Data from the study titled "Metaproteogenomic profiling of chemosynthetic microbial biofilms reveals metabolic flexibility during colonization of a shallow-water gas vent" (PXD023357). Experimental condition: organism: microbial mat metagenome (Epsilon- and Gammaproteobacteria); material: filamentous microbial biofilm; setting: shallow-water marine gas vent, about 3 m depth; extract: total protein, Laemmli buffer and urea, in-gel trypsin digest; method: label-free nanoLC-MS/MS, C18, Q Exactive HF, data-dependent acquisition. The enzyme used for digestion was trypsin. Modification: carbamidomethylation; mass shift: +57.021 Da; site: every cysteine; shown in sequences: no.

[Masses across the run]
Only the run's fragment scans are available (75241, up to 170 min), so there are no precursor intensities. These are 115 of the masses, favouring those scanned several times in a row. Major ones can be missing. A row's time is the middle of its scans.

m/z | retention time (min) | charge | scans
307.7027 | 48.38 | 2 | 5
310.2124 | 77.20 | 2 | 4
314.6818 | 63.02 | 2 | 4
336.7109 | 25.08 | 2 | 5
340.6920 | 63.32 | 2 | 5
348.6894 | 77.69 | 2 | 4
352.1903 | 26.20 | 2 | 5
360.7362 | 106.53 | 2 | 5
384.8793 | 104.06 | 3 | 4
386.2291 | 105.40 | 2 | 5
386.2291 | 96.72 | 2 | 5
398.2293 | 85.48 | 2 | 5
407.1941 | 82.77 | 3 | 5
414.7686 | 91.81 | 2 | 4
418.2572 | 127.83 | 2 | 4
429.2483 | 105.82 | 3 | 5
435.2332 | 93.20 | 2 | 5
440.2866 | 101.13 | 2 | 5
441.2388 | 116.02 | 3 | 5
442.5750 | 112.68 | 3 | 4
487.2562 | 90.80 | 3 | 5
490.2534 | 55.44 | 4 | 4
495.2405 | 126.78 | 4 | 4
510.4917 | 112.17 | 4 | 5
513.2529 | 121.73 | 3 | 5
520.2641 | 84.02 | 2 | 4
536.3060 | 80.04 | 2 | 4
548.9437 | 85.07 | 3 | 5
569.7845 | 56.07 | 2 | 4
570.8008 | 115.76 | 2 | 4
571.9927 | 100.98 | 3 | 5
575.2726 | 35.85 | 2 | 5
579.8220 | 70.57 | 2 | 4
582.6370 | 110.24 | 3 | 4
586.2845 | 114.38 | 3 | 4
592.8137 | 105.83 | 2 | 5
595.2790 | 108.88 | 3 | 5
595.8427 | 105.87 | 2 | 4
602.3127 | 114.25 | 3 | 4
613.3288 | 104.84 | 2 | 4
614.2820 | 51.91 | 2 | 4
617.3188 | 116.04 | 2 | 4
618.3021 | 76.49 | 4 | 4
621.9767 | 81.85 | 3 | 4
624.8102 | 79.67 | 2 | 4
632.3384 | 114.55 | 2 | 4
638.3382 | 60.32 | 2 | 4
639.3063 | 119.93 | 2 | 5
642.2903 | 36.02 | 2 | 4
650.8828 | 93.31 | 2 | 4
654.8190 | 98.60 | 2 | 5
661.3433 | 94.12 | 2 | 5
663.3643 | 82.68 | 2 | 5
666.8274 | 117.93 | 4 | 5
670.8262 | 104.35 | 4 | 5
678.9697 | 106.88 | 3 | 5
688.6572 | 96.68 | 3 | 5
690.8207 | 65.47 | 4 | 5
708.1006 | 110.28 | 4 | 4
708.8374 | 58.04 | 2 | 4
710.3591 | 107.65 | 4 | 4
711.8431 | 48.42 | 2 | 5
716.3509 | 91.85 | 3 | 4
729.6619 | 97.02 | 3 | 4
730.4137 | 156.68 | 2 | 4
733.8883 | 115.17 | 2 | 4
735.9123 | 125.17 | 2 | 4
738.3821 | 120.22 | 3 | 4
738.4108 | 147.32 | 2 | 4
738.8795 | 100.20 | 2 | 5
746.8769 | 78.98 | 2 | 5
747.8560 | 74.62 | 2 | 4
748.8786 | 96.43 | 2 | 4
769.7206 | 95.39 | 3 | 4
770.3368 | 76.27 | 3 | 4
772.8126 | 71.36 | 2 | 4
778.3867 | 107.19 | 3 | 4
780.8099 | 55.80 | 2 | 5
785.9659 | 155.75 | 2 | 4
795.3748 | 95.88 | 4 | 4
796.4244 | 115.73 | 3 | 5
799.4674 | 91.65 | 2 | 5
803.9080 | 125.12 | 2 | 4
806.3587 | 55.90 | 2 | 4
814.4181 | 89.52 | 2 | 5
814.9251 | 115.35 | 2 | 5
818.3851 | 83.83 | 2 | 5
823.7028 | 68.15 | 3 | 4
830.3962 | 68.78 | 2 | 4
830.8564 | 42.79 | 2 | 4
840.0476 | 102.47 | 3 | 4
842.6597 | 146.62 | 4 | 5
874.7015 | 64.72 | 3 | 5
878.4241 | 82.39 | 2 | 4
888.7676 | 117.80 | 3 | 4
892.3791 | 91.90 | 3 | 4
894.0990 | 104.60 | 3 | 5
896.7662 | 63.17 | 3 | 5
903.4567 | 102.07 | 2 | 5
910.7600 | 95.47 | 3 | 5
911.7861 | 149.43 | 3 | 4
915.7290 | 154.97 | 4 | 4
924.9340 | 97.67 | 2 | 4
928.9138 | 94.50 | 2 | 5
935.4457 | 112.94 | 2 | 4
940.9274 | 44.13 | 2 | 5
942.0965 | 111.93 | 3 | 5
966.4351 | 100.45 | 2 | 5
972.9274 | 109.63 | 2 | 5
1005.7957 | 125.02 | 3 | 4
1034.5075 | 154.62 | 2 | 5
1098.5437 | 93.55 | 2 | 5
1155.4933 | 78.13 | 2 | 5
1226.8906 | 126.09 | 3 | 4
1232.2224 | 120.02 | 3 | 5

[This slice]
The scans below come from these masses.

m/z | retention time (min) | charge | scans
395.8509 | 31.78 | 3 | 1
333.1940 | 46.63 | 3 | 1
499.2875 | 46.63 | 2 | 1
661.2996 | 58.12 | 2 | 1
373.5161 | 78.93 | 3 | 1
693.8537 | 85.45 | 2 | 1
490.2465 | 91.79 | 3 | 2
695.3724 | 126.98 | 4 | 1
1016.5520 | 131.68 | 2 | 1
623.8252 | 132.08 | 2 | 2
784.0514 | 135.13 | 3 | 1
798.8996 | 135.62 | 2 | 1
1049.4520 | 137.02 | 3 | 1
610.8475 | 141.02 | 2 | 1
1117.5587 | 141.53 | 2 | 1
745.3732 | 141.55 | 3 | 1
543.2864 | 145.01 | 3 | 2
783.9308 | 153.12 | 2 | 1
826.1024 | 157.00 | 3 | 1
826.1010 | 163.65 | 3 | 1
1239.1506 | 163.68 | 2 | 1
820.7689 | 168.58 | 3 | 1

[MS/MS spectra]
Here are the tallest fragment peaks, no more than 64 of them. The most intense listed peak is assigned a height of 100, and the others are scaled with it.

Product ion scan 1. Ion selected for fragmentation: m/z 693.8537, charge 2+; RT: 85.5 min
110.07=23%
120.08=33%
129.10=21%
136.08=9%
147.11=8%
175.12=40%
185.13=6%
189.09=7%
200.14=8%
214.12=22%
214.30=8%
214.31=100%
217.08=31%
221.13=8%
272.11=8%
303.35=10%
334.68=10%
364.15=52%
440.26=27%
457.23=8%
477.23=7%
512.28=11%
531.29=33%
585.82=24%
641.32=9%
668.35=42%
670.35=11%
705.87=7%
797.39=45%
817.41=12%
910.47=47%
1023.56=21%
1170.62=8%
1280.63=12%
Peaks accounted for:
175.12: y1
531.29: y5
668.35: y6
334.68: y6^2
797.39: y7
910.47: y8
1023.56: y9
512.28: y9^2
1170.62: y10
585.82: y10^2
217.08: b2
364.15: b3
477.23: b4
189.09: a2
185.13: int(AI)
110.07: imm(H)
120.08: imm(F)
Matches:
  SEFLLEHGAIDR (prob. 0.99)

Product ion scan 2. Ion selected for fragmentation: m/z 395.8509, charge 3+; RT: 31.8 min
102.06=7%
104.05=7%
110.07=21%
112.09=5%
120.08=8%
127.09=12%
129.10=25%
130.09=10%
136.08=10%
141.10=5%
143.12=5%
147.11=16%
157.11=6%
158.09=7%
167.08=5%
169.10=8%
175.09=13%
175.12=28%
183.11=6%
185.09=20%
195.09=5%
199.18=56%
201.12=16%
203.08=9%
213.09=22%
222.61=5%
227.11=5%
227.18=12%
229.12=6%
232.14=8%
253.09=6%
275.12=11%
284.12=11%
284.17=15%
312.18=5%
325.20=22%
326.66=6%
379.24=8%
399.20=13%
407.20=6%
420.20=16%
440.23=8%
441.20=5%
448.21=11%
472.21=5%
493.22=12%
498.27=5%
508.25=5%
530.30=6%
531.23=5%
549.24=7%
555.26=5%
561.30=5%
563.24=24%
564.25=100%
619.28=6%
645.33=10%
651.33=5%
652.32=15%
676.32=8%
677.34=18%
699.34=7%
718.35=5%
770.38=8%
Peaks accounted for:
147.11: y1
284.17: y2
399.20: y3
498.27: y4
699.34: y6
770.38: y7
213.09: b2
284.12: b3
129.10: y1-H2O
130.09: y1-NH3
185.09: a2
104.05: imm(M)
110.07: imm(H)
Matches:
  DPAMASNVDHK via the M+1 peak (prob. 0.99)

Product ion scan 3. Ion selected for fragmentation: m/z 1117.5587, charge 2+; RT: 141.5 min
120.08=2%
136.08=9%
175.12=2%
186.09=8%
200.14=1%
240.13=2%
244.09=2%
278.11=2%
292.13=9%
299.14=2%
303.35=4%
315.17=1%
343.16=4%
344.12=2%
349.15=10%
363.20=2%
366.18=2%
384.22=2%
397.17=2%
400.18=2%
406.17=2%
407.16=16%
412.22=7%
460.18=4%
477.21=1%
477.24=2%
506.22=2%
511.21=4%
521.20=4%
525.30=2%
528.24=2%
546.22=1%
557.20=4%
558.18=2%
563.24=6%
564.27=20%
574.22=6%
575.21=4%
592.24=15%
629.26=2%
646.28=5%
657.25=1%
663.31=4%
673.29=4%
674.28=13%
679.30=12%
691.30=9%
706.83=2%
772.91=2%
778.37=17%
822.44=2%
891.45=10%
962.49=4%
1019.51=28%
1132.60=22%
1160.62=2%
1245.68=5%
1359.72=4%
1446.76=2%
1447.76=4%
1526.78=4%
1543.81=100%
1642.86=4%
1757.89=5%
Peaks accounted for:
175.12: y1
363.20: y3
477.24: y4
564.27: y5
679.30: y6
778.37: y7
891.45: y8
962.49: y9
1019.51: y10
1132.60: y11
1245.68: y12
1359.72: y13
1446.76: y14
1543.81: y15
1642.86: y16
186.09: b2
349.15: b3
477.21: b4
592.24: b5
691.30: b6
1526.78: y15-NH3
460.18: b4-NH3
574.22: b5-H2O
575.21: b5-NH3
673.29: b6-H2O
674.28: b6-NH3
663.31: a6
244.09: int(QD)
278.11: int(NY)
292.13: int(YQ)
299.14: int(PSN)
315.17: int(SNI)
343.16: int(QDV)
406.17: int(NYQ)
407.16: int(YQD)
412.22: int(PSNI)
506.22: int(YQDV)
521.20: int(NYQD)
525.30: int(PSNII)
136.08: imm(Y)
Matches:
  ANYQDVPSNIIGAIVDSNSTR (prob. 0.99)

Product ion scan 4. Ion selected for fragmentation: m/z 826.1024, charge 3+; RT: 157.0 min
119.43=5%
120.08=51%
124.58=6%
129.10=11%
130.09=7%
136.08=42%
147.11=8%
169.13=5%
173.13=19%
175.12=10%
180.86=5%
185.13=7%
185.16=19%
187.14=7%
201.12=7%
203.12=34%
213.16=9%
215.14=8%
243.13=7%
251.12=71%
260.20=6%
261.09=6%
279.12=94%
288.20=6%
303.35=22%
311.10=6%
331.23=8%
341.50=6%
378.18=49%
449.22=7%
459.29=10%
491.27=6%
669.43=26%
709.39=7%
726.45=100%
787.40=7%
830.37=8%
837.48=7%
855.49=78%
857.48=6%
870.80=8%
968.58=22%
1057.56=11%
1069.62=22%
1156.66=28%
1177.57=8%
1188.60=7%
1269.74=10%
Peaks accounted for:
147.11: y1
260.20: y2
331.23: y3
459.29: y4
669.43: y6
726.45: y7
855.49: y8
968.58: y9
1069.62: y10
1156.66: y11
1269.74: y12
279.12: b2
378.18: b3
491.27: b4
129.10: y1-H2O
130.09: y1-NH3
837.48: y8-H2O
251.12: a2
173.13: int(LS-CO)
185.13: int(IA)
185.16: int(VI-CO)
187.14: int(TI-CO)
201.12: int(LS)
213.16: int(VI)
215.14: int(TI)
243.13: int(IE)
311.10: int(YM[Oxidation])
120.08: imm(F)
136.08: imm(Y)
Matches:
  FMVIASTFYM[Oxidation]LSTIEGPIQAIK (prob. 0.99)

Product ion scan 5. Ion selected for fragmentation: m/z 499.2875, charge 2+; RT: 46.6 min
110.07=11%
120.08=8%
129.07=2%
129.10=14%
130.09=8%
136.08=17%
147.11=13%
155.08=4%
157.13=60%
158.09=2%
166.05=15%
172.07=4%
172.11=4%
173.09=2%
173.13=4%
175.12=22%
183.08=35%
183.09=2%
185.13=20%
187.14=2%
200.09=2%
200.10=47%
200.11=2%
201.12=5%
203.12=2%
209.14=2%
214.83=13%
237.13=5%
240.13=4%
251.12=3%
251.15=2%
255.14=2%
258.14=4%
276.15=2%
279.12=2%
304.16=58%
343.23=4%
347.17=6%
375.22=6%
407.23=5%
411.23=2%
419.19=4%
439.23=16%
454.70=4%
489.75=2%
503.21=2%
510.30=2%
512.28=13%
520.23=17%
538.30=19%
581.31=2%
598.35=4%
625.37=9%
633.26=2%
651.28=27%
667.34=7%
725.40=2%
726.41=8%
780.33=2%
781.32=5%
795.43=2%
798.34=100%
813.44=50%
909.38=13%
Peaks accounted for:
147.11: y1
276.15: y2
375.22: y3
512.28: y4
625.37: y5
726.41: y6
813.44: y7
407.23: y7^2
185.13: b2
129.10: y1-H2O
130.09: y1-NH3
258.14: y2-H2O
795.43: y7-H2O
157.13: a2
439.23: int(STLH)
110.07: imm(H)
Matches:
  ALSTLHVEK (prob. 0.99)

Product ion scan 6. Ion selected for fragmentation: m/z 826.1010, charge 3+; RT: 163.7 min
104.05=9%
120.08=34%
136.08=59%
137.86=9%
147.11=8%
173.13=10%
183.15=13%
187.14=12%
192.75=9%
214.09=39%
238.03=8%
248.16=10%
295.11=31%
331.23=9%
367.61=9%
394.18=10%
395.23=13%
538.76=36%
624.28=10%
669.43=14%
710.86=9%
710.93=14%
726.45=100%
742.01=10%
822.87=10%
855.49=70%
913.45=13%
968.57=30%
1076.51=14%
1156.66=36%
The same precursor as scan 4, but 7 min later. A modification may sit on another residue here, which would move the fragments between the two sites. The peaks in common include that scan's y1, y3, y6, y7, y8, y9 and y11.
Peaks accounted for:
147.11: y1
331.23: y3
669.43: y6
726.45: y7
855.49: y8
968.57: y9
1156.66: y11
295.11: b2
394.18: b3
913.45: b8
1076.51: b9
104.05: imm(M)
120.08: imm(F)
136.08: imm(Y)
Matches:
  FM[Oxidation]VIASTFYMLSTIEGPIQAIK (prob. 0.99)

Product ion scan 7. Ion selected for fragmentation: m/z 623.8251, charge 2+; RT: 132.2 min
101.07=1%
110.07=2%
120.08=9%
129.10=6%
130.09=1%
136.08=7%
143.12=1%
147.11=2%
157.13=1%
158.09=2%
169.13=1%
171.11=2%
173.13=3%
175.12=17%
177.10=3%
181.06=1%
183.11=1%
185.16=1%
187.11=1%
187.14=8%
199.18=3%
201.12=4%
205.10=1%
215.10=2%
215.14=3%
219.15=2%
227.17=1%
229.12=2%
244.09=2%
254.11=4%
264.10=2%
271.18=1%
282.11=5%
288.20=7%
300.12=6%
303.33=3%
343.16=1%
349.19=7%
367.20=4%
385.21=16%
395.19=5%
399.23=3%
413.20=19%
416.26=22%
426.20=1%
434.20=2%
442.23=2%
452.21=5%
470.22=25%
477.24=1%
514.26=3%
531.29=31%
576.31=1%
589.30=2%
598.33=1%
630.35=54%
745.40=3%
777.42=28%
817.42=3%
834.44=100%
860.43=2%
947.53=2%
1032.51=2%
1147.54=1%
Peaks accounted for:
175.12: y1
288.20: y2
416.26: y3
531.29: y4
630.35: y5
777.42: y6
834.44: y7
947.53: y8
300.12: b3
413.20: b4
470.22: b5
158.09: y1-NH3
271.18: y2-NH3
399.23: y3-NH3
514.26: y4-NH3
817.42: y7-NH3
181.06: b2-H2O
282.11: b3-H2O
395.19: b4-H2O
452.21: b5-H2O
385.21: a4
442.23: a5
143.12: int(LG-CO)
171.11: int(LG)
177.10: int(GF-CO)
187.11: int(VD-CO)
187.14: int(TL-CO)
205.10: int(GF)
215.10: int(VD)
215.14: int(TL)
244.09: int(DQ)
343.16: int(VDQ)
101.07: imm(Q)
120.08: imm(F)
Matches:
  [Gln->pyro-Glu]-QSTLGFVDQLR (prob. 0.99)

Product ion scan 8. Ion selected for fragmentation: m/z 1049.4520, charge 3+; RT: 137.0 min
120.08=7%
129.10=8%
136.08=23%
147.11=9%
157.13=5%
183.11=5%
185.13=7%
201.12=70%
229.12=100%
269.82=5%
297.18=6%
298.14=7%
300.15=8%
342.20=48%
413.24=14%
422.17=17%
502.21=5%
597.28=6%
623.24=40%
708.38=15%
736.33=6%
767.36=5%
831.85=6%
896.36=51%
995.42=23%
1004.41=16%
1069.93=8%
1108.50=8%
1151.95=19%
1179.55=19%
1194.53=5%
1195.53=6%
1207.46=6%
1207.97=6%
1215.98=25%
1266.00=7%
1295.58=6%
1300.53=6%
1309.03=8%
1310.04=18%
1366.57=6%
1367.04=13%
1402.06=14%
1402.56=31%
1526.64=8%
Peaks accounted for:
147.11: y1
422.17: y3
623.24: y5
736.33: y6
896.36: y7
995.42: y8
1108.50: y9
1179.55: y10
831.85: y14^2
1004.41: y17^2
1069.93: y18^2
1215.98: y20^2
1309.03: y22^2
1402.06: y24^2
229.12: b2
342.20: b3
413.24: b4
129.10: y1-H2O
1207.46: y20-NH3^2
597.28: b6-H2O
201.12: a2
157.13: int(IA-CO)
185.13: int(IA)
300.15: int(IAD)
136.08: imm(Y)
1402.56: y24^2 M+1
Matches:
  DLIADSVEYMCNAHCADALVCISNCDK via the M+2 peak (prob. 0.99)

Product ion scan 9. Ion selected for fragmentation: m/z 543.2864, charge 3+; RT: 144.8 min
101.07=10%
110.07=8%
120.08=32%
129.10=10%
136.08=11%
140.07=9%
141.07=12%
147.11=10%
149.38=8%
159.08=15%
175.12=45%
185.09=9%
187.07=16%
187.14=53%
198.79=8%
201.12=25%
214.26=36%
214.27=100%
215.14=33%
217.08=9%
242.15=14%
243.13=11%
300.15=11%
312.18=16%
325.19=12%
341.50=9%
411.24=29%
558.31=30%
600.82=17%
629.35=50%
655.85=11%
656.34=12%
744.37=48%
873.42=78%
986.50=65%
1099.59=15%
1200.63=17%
Peaks accounted for: -
Matches: no reliable match

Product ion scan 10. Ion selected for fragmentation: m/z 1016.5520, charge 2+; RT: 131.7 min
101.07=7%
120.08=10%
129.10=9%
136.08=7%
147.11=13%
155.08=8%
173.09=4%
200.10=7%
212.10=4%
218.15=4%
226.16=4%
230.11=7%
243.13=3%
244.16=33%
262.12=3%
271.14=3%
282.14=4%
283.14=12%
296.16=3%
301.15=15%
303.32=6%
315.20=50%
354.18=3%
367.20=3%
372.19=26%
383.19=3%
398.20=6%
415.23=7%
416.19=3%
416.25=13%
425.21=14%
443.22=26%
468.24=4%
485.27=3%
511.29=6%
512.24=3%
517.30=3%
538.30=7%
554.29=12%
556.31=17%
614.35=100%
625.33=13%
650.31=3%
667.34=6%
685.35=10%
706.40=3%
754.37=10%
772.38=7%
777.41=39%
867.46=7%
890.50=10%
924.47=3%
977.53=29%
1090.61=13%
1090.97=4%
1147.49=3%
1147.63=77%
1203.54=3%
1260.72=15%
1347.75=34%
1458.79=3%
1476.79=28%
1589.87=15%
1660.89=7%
Peaks accounted for: -
Matches: unknown

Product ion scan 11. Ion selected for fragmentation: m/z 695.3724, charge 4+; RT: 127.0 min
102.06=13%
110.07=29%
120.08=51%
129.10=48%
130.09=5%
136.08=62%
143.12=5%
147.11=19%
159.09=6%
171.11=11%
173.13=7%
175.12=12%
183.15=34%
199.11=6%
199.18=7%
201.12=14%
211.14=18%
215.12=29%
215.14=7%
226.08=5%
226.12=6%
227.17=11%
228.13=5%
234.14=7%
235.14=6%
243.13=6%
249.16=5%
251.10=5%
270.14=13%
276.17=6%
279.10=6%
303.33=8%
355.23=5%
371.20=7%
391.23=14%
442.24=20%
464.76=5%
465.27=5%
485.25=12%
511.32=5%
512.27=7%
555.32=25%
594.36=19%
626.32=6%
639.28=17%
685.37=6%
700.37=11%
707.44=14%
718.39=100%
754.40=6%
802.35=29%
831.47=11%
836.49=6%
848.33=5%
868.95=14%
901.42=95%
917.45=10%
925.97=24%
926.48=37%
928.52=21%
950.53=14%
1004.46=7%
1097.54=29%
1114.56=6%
Peaks accounted for:
147.11: y1
234.14: y2
371.20: y3
442.24: y4
555.32: y5
718.39: y6
831.47: y7
928.52: y8
464.76: y8^2
639.28: b6
802.35: b7
901.42: b8
1097.54: b10
868.95: b16^2
925.97: b17^2
129.10: y1-H2O
130.09: y1-NH3
700.37: y6-H2O
917.45: b17-NH3^2
171.11: int(PT-CO)
183.15: int(PI-CO)
199.11: int(PT)
211.14: int(PI)
215.14: int(IE-CO)
243.13: int(IE)
270.14: int(PTA)
485.25: int(YIAH)
512.27: int(PTAIE)
594.36: int(PVKPTA)
626.32: int(PTAIEN)
102.06: imm(E)
110.07: imm(H)
120.08: imm(F)
136.08: imm(Y)
465.27: y8^2 M+1
926.48: b17^2 M+1
Matches:
  [Gln->pyro-Glu]-QVFSGHYVPVKPTAIENPIYIAHSK (prob. 0.99)

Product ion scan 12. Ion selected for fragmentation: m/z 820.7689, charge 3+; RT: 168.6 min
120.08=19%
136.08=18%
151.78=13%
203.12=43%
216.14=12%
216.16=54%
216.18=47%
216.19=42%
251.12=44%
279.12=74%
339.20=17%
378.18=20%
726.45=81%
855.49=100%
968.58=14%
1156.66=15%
Compared with scan 6, this peptide measures about 16.00 Da lighter. Recurring here: scan 6's y7, y8, y9 and y11. Moved by the same mass: that scan's b2 to 279.12, b3 to 378.18.
Peaks accounted for:
726.45: y7
855.49: y8
968.58: y9
1156.66: y11
279.12: b2
378.18: b3
251.12: a2
339.20: int(PIQ)
120.08: imm(F)
136.08: imm(Y)
Matches:
  FMVIASTFYMLSTIEGPIQAIK (prob. 0.90)

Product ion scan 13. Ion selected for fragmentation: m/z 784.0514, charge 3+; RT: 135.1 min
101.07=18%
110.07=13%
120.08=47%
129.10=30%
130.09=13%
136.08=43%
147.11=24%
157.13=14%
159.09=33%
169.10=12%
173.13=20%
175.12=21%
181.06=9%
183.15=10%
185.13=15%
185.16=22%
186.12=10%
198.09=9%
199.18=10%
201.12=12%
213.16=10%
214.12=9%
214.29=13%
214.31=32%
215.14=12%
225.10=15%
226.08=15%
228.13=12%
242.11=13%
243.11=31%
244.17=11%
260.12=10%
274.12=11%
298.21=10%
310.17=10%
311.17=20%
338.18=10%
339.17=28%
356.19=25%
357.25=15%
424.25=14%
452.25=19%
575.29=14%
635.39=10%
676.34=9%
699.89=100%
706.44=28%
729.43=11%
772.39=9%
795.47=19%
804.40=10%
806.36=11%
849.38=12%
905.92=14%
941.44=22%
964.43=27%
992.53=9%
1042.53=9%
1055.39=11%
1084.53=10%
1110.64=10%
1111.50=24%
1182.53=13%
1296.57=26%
Peaks accounted for:
147.11: y1
310.17: y2
575.29: y4
676.34: y5
804.40: y6
964.43: y7
1111.50: y8
1182.53: y9
1296.57: y10
849.38: y13^2
905.92: y14^2
941.44: y15^2
243.11: b2
356.19: b3
129.10: y1-H2O
130.09: y1-NH3
225.10: b2-H2O
226.08: b2-NH3
338.18: b3-H2O
339.17: b3-NH3
452.25: b4-NH3
635.39: b6-H2O
101.07: a1
157.13: int(LA-CO)
173.13: int(IS-CO)
185.13: int(LA)
201.12: int(IS)
228.13: int(NL)
274.12: int(SW)
298.21: int(LLA)
110.07: imm(H)
120.08: imm(F)
136.08: imm(Y)
159.09: imm(W)
Matches:
  QNLLAISWQNAFCQTHQYK (prob. 0.50)
  QNLLALSWQNAFCQTHQYK (prob. 0.50)
The sequence fits with Ile and with Leu.

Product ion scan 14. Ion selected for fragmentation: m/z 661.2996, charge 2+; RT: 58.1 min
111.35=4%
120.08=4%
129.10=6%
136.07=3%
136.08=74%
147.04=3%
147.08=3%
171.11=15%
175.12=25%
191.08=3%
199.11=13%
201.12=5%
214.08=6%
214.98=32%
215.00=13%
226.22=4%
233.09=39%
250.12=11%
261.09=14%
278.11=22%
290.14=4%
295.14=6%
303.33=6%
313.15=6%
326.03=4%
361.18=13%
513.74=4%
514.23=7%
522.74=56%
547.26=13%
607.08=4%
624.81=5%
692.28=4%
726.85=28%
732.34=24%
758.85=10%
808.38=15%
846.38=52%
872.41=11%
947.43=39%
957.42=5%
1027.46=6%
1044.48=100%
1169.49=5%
Peaks accounted for:
175.12: y1
290.14: y2
361.18: y3
547.26: y4
732.34: y6
846.38: y7
947.43: y8
1044.48: y9
522.74: y9^2
278.11: b2
1027.46: y9-NH3
513.74: y9-H2O^2
514.23: y9-NH3^2
261.09: b2-NH3
250.12: a2
171.11: int(PT-CO)
199.11: int(PT)
295.14: int(NPT-H2O)
313.15: int(NPT)
136.08: imm(Y)
Matches:
  YNPTNANWADR (prob. 0.99)

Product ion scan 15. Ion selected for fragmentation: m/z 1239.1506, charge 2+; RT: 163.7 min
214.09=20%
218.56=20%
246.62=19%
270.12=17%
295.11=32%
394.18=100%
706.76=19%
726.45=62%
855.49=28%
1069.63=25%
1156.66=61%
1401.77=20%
Peaks accounted for:
726.45: y7
855.49: y8
1069.63: y10
1156.66: y11
295.11: b2
394.18: b3
Matches:
  FM[Oxidation]VIASTFYMLSTIEGPIQAIK via the M+1 peak (prob. 0.90)

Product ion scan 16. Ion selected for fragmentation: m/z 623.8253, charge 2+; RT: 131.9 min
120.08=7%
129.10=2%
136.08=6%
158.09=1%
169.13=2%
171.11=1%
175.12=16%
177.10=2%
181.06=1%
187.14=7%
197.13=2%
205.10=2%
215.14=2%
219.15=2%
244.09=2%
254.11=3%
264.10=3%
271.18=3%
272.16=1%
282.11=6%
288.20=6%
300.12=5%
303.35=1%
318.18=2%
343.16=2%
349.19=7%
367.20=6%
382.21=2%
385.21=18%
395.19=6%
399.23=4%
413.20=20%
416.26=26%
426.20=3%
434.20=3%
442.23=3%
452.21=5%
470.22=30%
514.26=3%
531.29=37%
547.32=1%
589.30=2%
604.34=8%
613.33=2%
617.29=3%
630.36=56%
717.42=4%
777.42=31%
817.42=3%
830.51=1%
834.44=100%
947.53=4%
The same precursor as scan 7 and at about the same time. Recurring here: that scan's y1, y2, y3, y4, y5, y6, y7 and y8.
Peaks accounted for:
175.12: y1
288.20: y2
416.26: y3
531.29: y4
630.36: y5
777.42: y6
834.44: y7
947.53: y8
300.12: b3
413.20: b4
470.22: b5
617.29: b6
158.09: y1-NH3
271.18: y2-NH3
399.23: y3-NH3
514.26: y4-NH3
613.33: y5-NH3
817.42: y7-NH3
181.06: b2-H2O
282.11: b3-H2O
395.19: b4-H2O
452.21: b5-H2O
385.21: a4
442.23: a5
589.30: a6
171.11: int(LG)
177.10: int(GF-CO)
187.14: int(TL-CO)
197.13: int(TL-H2O)
205.10: int(GF)
215.14: int(TL)
244.09: int(DQ)
272.16: int(TLG)
318.18: int(LGF)
343.16: int(VDQ)
120.08: imm(F)
Matches:
  [Gln->pyro-Glu]-QSTLGFVDQLR (prob. 0.99)

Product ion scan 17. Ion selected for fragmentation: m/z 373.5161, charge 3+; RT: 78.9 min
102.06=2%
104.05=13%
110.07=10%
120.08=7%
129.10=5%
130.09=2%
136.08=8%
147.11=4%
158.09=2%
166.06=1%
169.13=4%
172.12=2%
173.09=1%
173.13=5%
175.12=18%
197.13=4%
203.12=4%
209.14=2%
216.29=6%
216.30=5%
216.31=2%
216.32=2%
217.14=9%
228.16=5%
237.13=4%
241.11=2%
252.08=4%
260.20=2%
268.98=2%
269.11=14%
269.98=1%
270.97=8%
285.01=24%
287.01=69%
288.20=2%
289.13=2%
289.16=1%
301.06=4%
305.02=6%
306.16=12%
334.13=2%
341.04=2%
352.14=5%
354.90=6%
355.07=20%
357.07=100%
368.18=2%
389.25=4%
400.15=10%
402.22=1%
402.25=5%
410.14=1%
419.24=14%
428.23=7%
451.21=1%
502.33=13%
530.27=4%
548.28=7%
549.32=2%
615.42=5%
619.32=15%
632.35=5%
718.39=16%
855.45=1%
Peaks accounted for:
175.12: y1
306.16: y2
419.24: y3
548.28: y4
619.32: y5
718.39: y6
855.45: y7
428.23: y7^2
400.15: b3
158.09: y1-NH3
289.13: y2-NH3
402.22: y3-NH3
530.27: y4-H2O
368.18: int(MHV)
102.06: imm(E)
104.05: imm(M)
110.07: imm(H)
Matches:
  MMHVAELMR via the M+1 peak (prob. 0.99)

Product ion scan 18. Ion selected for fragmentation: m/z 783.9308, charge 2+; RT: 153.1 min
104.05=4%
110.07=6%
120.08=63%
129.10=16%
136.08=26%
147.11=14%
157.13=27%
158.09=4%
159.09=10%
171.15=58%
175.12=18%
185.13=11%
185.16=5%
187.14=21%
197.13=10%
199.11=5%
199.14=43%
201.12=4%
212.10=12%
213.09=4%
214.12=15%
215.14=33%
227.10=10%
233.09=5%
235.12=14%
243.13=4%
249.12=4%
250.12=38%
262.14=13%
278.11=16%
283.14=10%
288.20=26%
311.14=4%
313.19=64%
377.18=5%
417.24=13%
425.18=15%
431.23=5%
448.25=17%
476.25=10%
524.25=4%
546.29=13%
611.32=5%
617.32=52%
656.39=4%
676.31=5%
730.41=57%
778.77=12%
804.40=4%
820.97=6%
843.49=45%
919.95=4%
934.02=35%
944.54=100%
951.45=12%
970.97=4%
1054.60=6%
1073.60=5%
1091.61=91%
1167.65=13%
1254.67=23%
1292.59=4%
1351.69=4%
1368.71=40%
Peaks accounted for:
175.12: y1
288.20: y2
417.24: y3
546.29: y4
617.32: y5
730.41: y6
843.49: y7
944.54: y8
1091.61: y9
1254.67: y10
1368.71: y11
199.14: b2
313.19: b3
476.25: b4
158.09: y1-NH3
1073.60: y9-H2O
1351.69: y11-NH3
171.15: a2
448.25: a4
157.13: int(IA-CO)
185.13: int(IA)
187.14: int(TL-CO)
197.13: int(TL-H2O)
214.12: int(VN)
215.14: int(TL)
243.13: int(EI)
249.12: int(FT)
250.12: int(NY-CO)
278.11: int(NY)
283.14: int(YF-CO)
311.14: int(YF)
377.18: int(VNY)
425.18: int(NYF)
524.25: int(VNYF)
120.08: imm(F)
136.08: imm(Y)
Matches:
  VVNYFTLIAQ[Deamidated]EIR (prob. 0.99)

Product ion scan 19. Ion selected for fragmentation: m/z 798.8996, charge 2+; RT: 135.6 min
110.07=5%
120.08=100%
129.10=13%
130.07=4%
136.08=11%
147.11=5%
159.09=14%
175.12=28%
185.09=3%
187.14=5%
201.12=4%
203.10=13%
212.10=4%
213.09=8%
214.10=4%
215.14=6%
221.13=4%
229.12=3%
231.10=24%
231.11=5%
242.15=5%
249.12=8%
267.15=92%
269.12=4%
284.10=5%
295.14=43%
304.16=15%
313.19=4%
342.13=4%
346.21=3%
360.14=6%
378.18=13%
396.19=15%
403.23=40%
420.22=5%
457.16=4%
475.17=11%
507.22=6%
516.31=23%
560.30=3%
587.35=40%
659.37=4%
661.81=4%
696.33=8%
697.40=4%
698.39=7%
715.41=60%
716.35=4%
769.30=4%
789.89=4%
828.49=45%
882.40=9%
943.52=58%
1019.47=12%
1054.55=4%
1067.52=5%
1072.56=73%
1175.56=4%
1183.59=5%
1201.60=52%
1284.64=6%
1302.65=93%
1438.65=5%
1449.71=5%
Peaks accounted for: -
Matches: no peptide assigned

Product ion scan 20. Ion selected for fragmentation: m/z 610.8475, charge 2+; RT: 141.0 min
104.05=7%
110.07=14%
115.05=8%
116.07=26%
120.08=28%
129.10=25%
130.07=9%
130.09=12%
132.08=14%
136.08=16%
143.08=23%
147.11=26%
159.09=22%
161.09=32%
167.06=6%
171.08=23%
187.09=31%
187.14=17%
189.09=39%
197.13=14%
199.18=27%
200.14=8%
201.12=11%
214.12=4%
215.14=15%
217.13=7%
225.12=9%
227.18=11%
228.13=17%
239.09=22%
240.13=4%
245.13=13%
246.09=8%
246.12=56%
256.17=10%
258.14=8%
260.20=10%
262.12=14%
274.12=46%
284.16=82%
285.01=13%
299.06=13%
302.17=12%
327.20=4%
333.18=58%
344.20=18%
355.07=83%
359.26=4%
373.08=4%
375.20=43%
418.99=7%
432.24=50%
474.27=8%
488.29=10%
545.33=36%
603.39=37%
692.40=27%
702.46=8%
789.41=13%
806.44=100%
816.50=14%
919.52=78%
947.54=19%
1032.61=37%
Peaks accounted for:
147.11: y1
333.18: y3
432.24: y4
545.33: y5
692.40: y6
806.44: y7
919.52: y8
1032.61: y9
189.09: b2
302.17: b3
129.10: y1-H2O
130.09: y1-NH3
258.14: y2-H2O
789.41: y7-NH3
171.08: b2-H2O
284.16: b3-H2O
161.09: a2
187.14: int(TL-CO)
197.13: int(TL-H2O)
199.18: int(LL-CO)
200.14: int(LN-CO)
215.14: int(TL)
227.18: int(LL)
228.13: int(LN)
262.12: int(NF)
375.20: int(LNF)
474.27: int(NFLV)
488.29: int(LLNF)
120.08: imm(F)
Matches:
  STLLNFLVGEK (prob. 0.99)

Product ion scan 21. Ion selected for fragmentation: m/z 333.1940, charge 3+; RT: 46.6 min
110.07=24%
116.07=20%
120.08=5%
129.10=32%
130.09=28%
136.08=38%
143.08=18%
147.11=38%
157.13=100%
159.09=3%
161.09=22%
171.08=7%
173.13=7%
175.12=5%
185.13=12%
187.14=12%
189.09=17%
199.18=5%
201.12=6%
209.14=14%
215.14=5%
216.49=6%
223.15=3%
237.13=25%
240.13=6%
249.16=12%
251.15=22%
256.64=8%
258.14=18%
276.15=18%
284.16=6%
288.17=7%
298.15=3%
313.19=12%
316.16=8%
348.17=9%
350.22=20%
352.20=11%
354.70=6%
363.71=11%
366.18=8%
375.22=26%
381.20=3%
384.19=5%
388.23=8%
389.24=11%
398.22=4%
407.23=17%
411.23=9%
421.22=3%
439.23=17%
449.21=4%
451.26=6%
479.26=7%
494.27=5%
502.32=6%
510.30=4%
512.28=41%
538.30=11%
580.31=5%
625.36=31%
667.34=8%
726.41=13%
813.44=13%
The same neutral mass as scan 5, at another charge and at about the same time. The peaks in common include that scan's y1, y2, y3, y4, y5, y6, y7 and y7^2.
Peaks accounted for:
147.11: y1
276.15: y2
375.22: y3
512.28: y4
256.64: y4^2
625.36: y5
313.19: y5^2
726.41: y6
363.71: y6^2
813.44: y7
407.23: y7^2
185.13: b2
129.10: y1-H2O
130.09: y1-NH3
258.14: y2-H2O
494.27: y4-H2O
354.70: y6-H2O^2
398.22: y7-H2O^2
157.13: a2
161.09: int(ST-CO)
171.08: int(ST-H2O)
173.13: int(LS-CO)
187.14: int(TL-CO)
189.09: int(ST)
201.12: int(LS)
209.14: int(HV-CO)
215.14: int(TL)
223.15: int(LH-CO)
237.13: int(HV)
251.15: int(LH)
348.17: int(HVE-H2O)
350.22: int(LHV)
352.20: int(TLH)
366.18: int(HVE)
439.23: int(STLH)
451.26: int(TLHV)
479.26: int(LHVE)
110.07: imm(H)
Matches:
  ALSTLHVEK (prob. 0.99)

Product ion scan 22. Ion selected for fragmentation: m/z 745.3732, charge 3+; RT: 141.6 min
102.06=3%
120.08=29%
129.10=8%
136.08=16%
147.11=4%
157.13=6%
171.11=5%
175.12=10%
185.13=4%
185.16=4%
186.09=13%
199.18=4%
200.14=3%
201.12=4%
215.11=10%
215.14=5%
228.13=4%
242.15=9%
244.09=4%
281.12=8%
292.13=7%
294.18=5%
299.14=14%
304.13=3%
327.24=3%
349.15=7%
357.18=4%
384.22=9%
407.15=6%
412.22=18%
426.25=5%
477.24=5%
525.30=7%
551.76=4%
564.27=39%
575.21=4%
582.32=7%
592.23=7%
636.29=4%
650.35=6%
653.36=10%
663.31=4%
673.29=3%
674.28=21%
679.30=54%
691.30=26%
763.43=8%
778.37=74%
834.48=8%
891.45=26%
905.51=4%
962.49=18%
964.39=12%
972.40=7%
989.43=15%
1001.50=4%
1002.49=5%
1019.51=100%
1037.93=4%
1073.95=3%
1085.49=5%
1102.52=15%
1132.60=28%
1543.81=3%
Same neutral mass as scan 3, at another charge and at about the same time. Shared peaks include scan 3's y5, y6, y7, y8, y9, y10, y11 and y15.
Peaks accounted for:
175.12: y1
477.24: y4
564.27: y5
679.30: y6
778.37: y7
891.45: y8
962.49: y9
1019.51: y10
1132.60: y11
1543.81: y15
186.09: b2
349.15: b3
592.23: b5
691.30: b6
989.43: b9
1102.52: b10
1001.50: y10-H2O
1002.49: y10-NH3
575.21: b5-NH3
673.29: b6-H2O
674.28: b6-NH3
972.40: b9-NH3
1085.49: b10-NH3
663.31: a6
157.13: int(AI-CO)
171.11: int(IG)
185.13: int(AI)
200.14: int(NI-CO)
228.13: int(NI)
242.15: int(IGA)
244.09: int(QD)
281.12: int(PSN-H2O)
292.13: int(YQ)
299.14: int(PSN)
407.15: int(YQD)
412.22: int(PSNI)
525.30: int(PSNII)
582.32: int(PSNIIG)
136.08: imm(Y)
Matches:
  ANYQDVPSNIIGAIVDSNSTR (prob. 0.99)

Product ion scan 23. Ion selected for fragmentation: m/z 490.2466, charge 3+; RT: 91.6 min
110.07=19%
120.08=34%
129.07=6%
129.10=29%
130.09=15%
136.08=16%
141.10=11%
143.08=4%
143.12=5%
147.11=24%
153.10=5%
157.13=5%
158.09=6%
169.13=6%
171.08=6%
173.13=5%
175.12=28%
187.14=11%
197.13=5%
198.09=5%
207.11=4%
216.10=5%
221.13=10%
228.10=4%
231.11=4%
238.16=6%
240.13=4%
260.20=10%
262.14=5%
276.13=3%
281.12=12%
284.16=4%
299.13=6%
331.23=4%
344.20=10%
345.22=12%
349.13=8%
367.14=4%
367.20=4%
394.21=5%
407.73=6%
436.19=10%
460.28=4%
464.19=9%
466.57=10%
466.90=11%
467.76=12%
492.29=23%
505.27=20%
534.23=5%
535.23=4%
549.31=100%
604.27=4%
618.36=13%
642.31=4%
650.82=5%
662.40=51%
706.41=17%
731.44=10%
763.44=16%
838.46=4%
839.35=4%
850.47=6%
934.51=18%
Peaks accounted for: -
Matches: none found

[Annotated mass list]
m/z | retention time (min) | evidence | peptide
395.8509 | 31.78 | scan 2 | DPAMASNVDHK via the M+1 peak
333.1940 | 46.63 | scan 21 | ALSTLHVEK
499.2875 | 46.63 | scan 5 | ALSTLHVEK
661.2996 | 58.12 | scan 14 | YNPTNANWADR
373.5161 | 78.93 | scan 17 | MMHVAELMR via the M+1 peak
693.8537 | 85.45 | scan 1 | SEFLLEHGAIDR
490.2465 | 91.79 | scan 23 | unknown
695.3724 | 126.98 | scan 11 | [Gln->pyro-Glu]-QVFSGHYVPVKPTAIENPIYIAHSK
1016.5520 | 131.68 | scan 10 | unknown
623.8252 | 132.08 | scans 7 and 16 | [Gln->pyro-Glu]-QSTLGFVDQLR
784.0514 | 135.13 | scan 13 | QNLLAISWQNAFCQTHQYK (I or L uncertain)
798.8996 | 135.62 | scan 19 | unknown
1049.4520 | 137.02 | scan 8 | DLIADSVEYMCNAHCADALVCISNCDK via the M+2 peak
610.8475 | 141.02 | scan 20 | STLLNFLVGEK
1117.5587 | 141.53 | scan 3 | ANYQDVPSNIIGAIVDSNSTR
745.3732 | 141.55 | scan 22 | ANYQDVPSNIIGAIVDSNSTR
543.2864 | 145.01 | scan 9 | unknown
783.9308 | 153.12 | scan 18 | VVNYFTLIAQ[Deamidated]EIR
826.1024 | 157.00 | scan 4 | FMVIASTFYM[Oxidation]LSTIEGPIQAIK
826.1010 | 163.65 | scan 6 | FM[Oxidation]VIASTFYMLSTIEGPIQAIK
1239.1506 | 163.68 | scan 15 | FM[Oxidation]VIASTFYMLSTIEGPIQAIK via the M+1 peak
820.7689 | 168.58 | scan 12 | FMVIASTFYMLSTIEGPIQAIK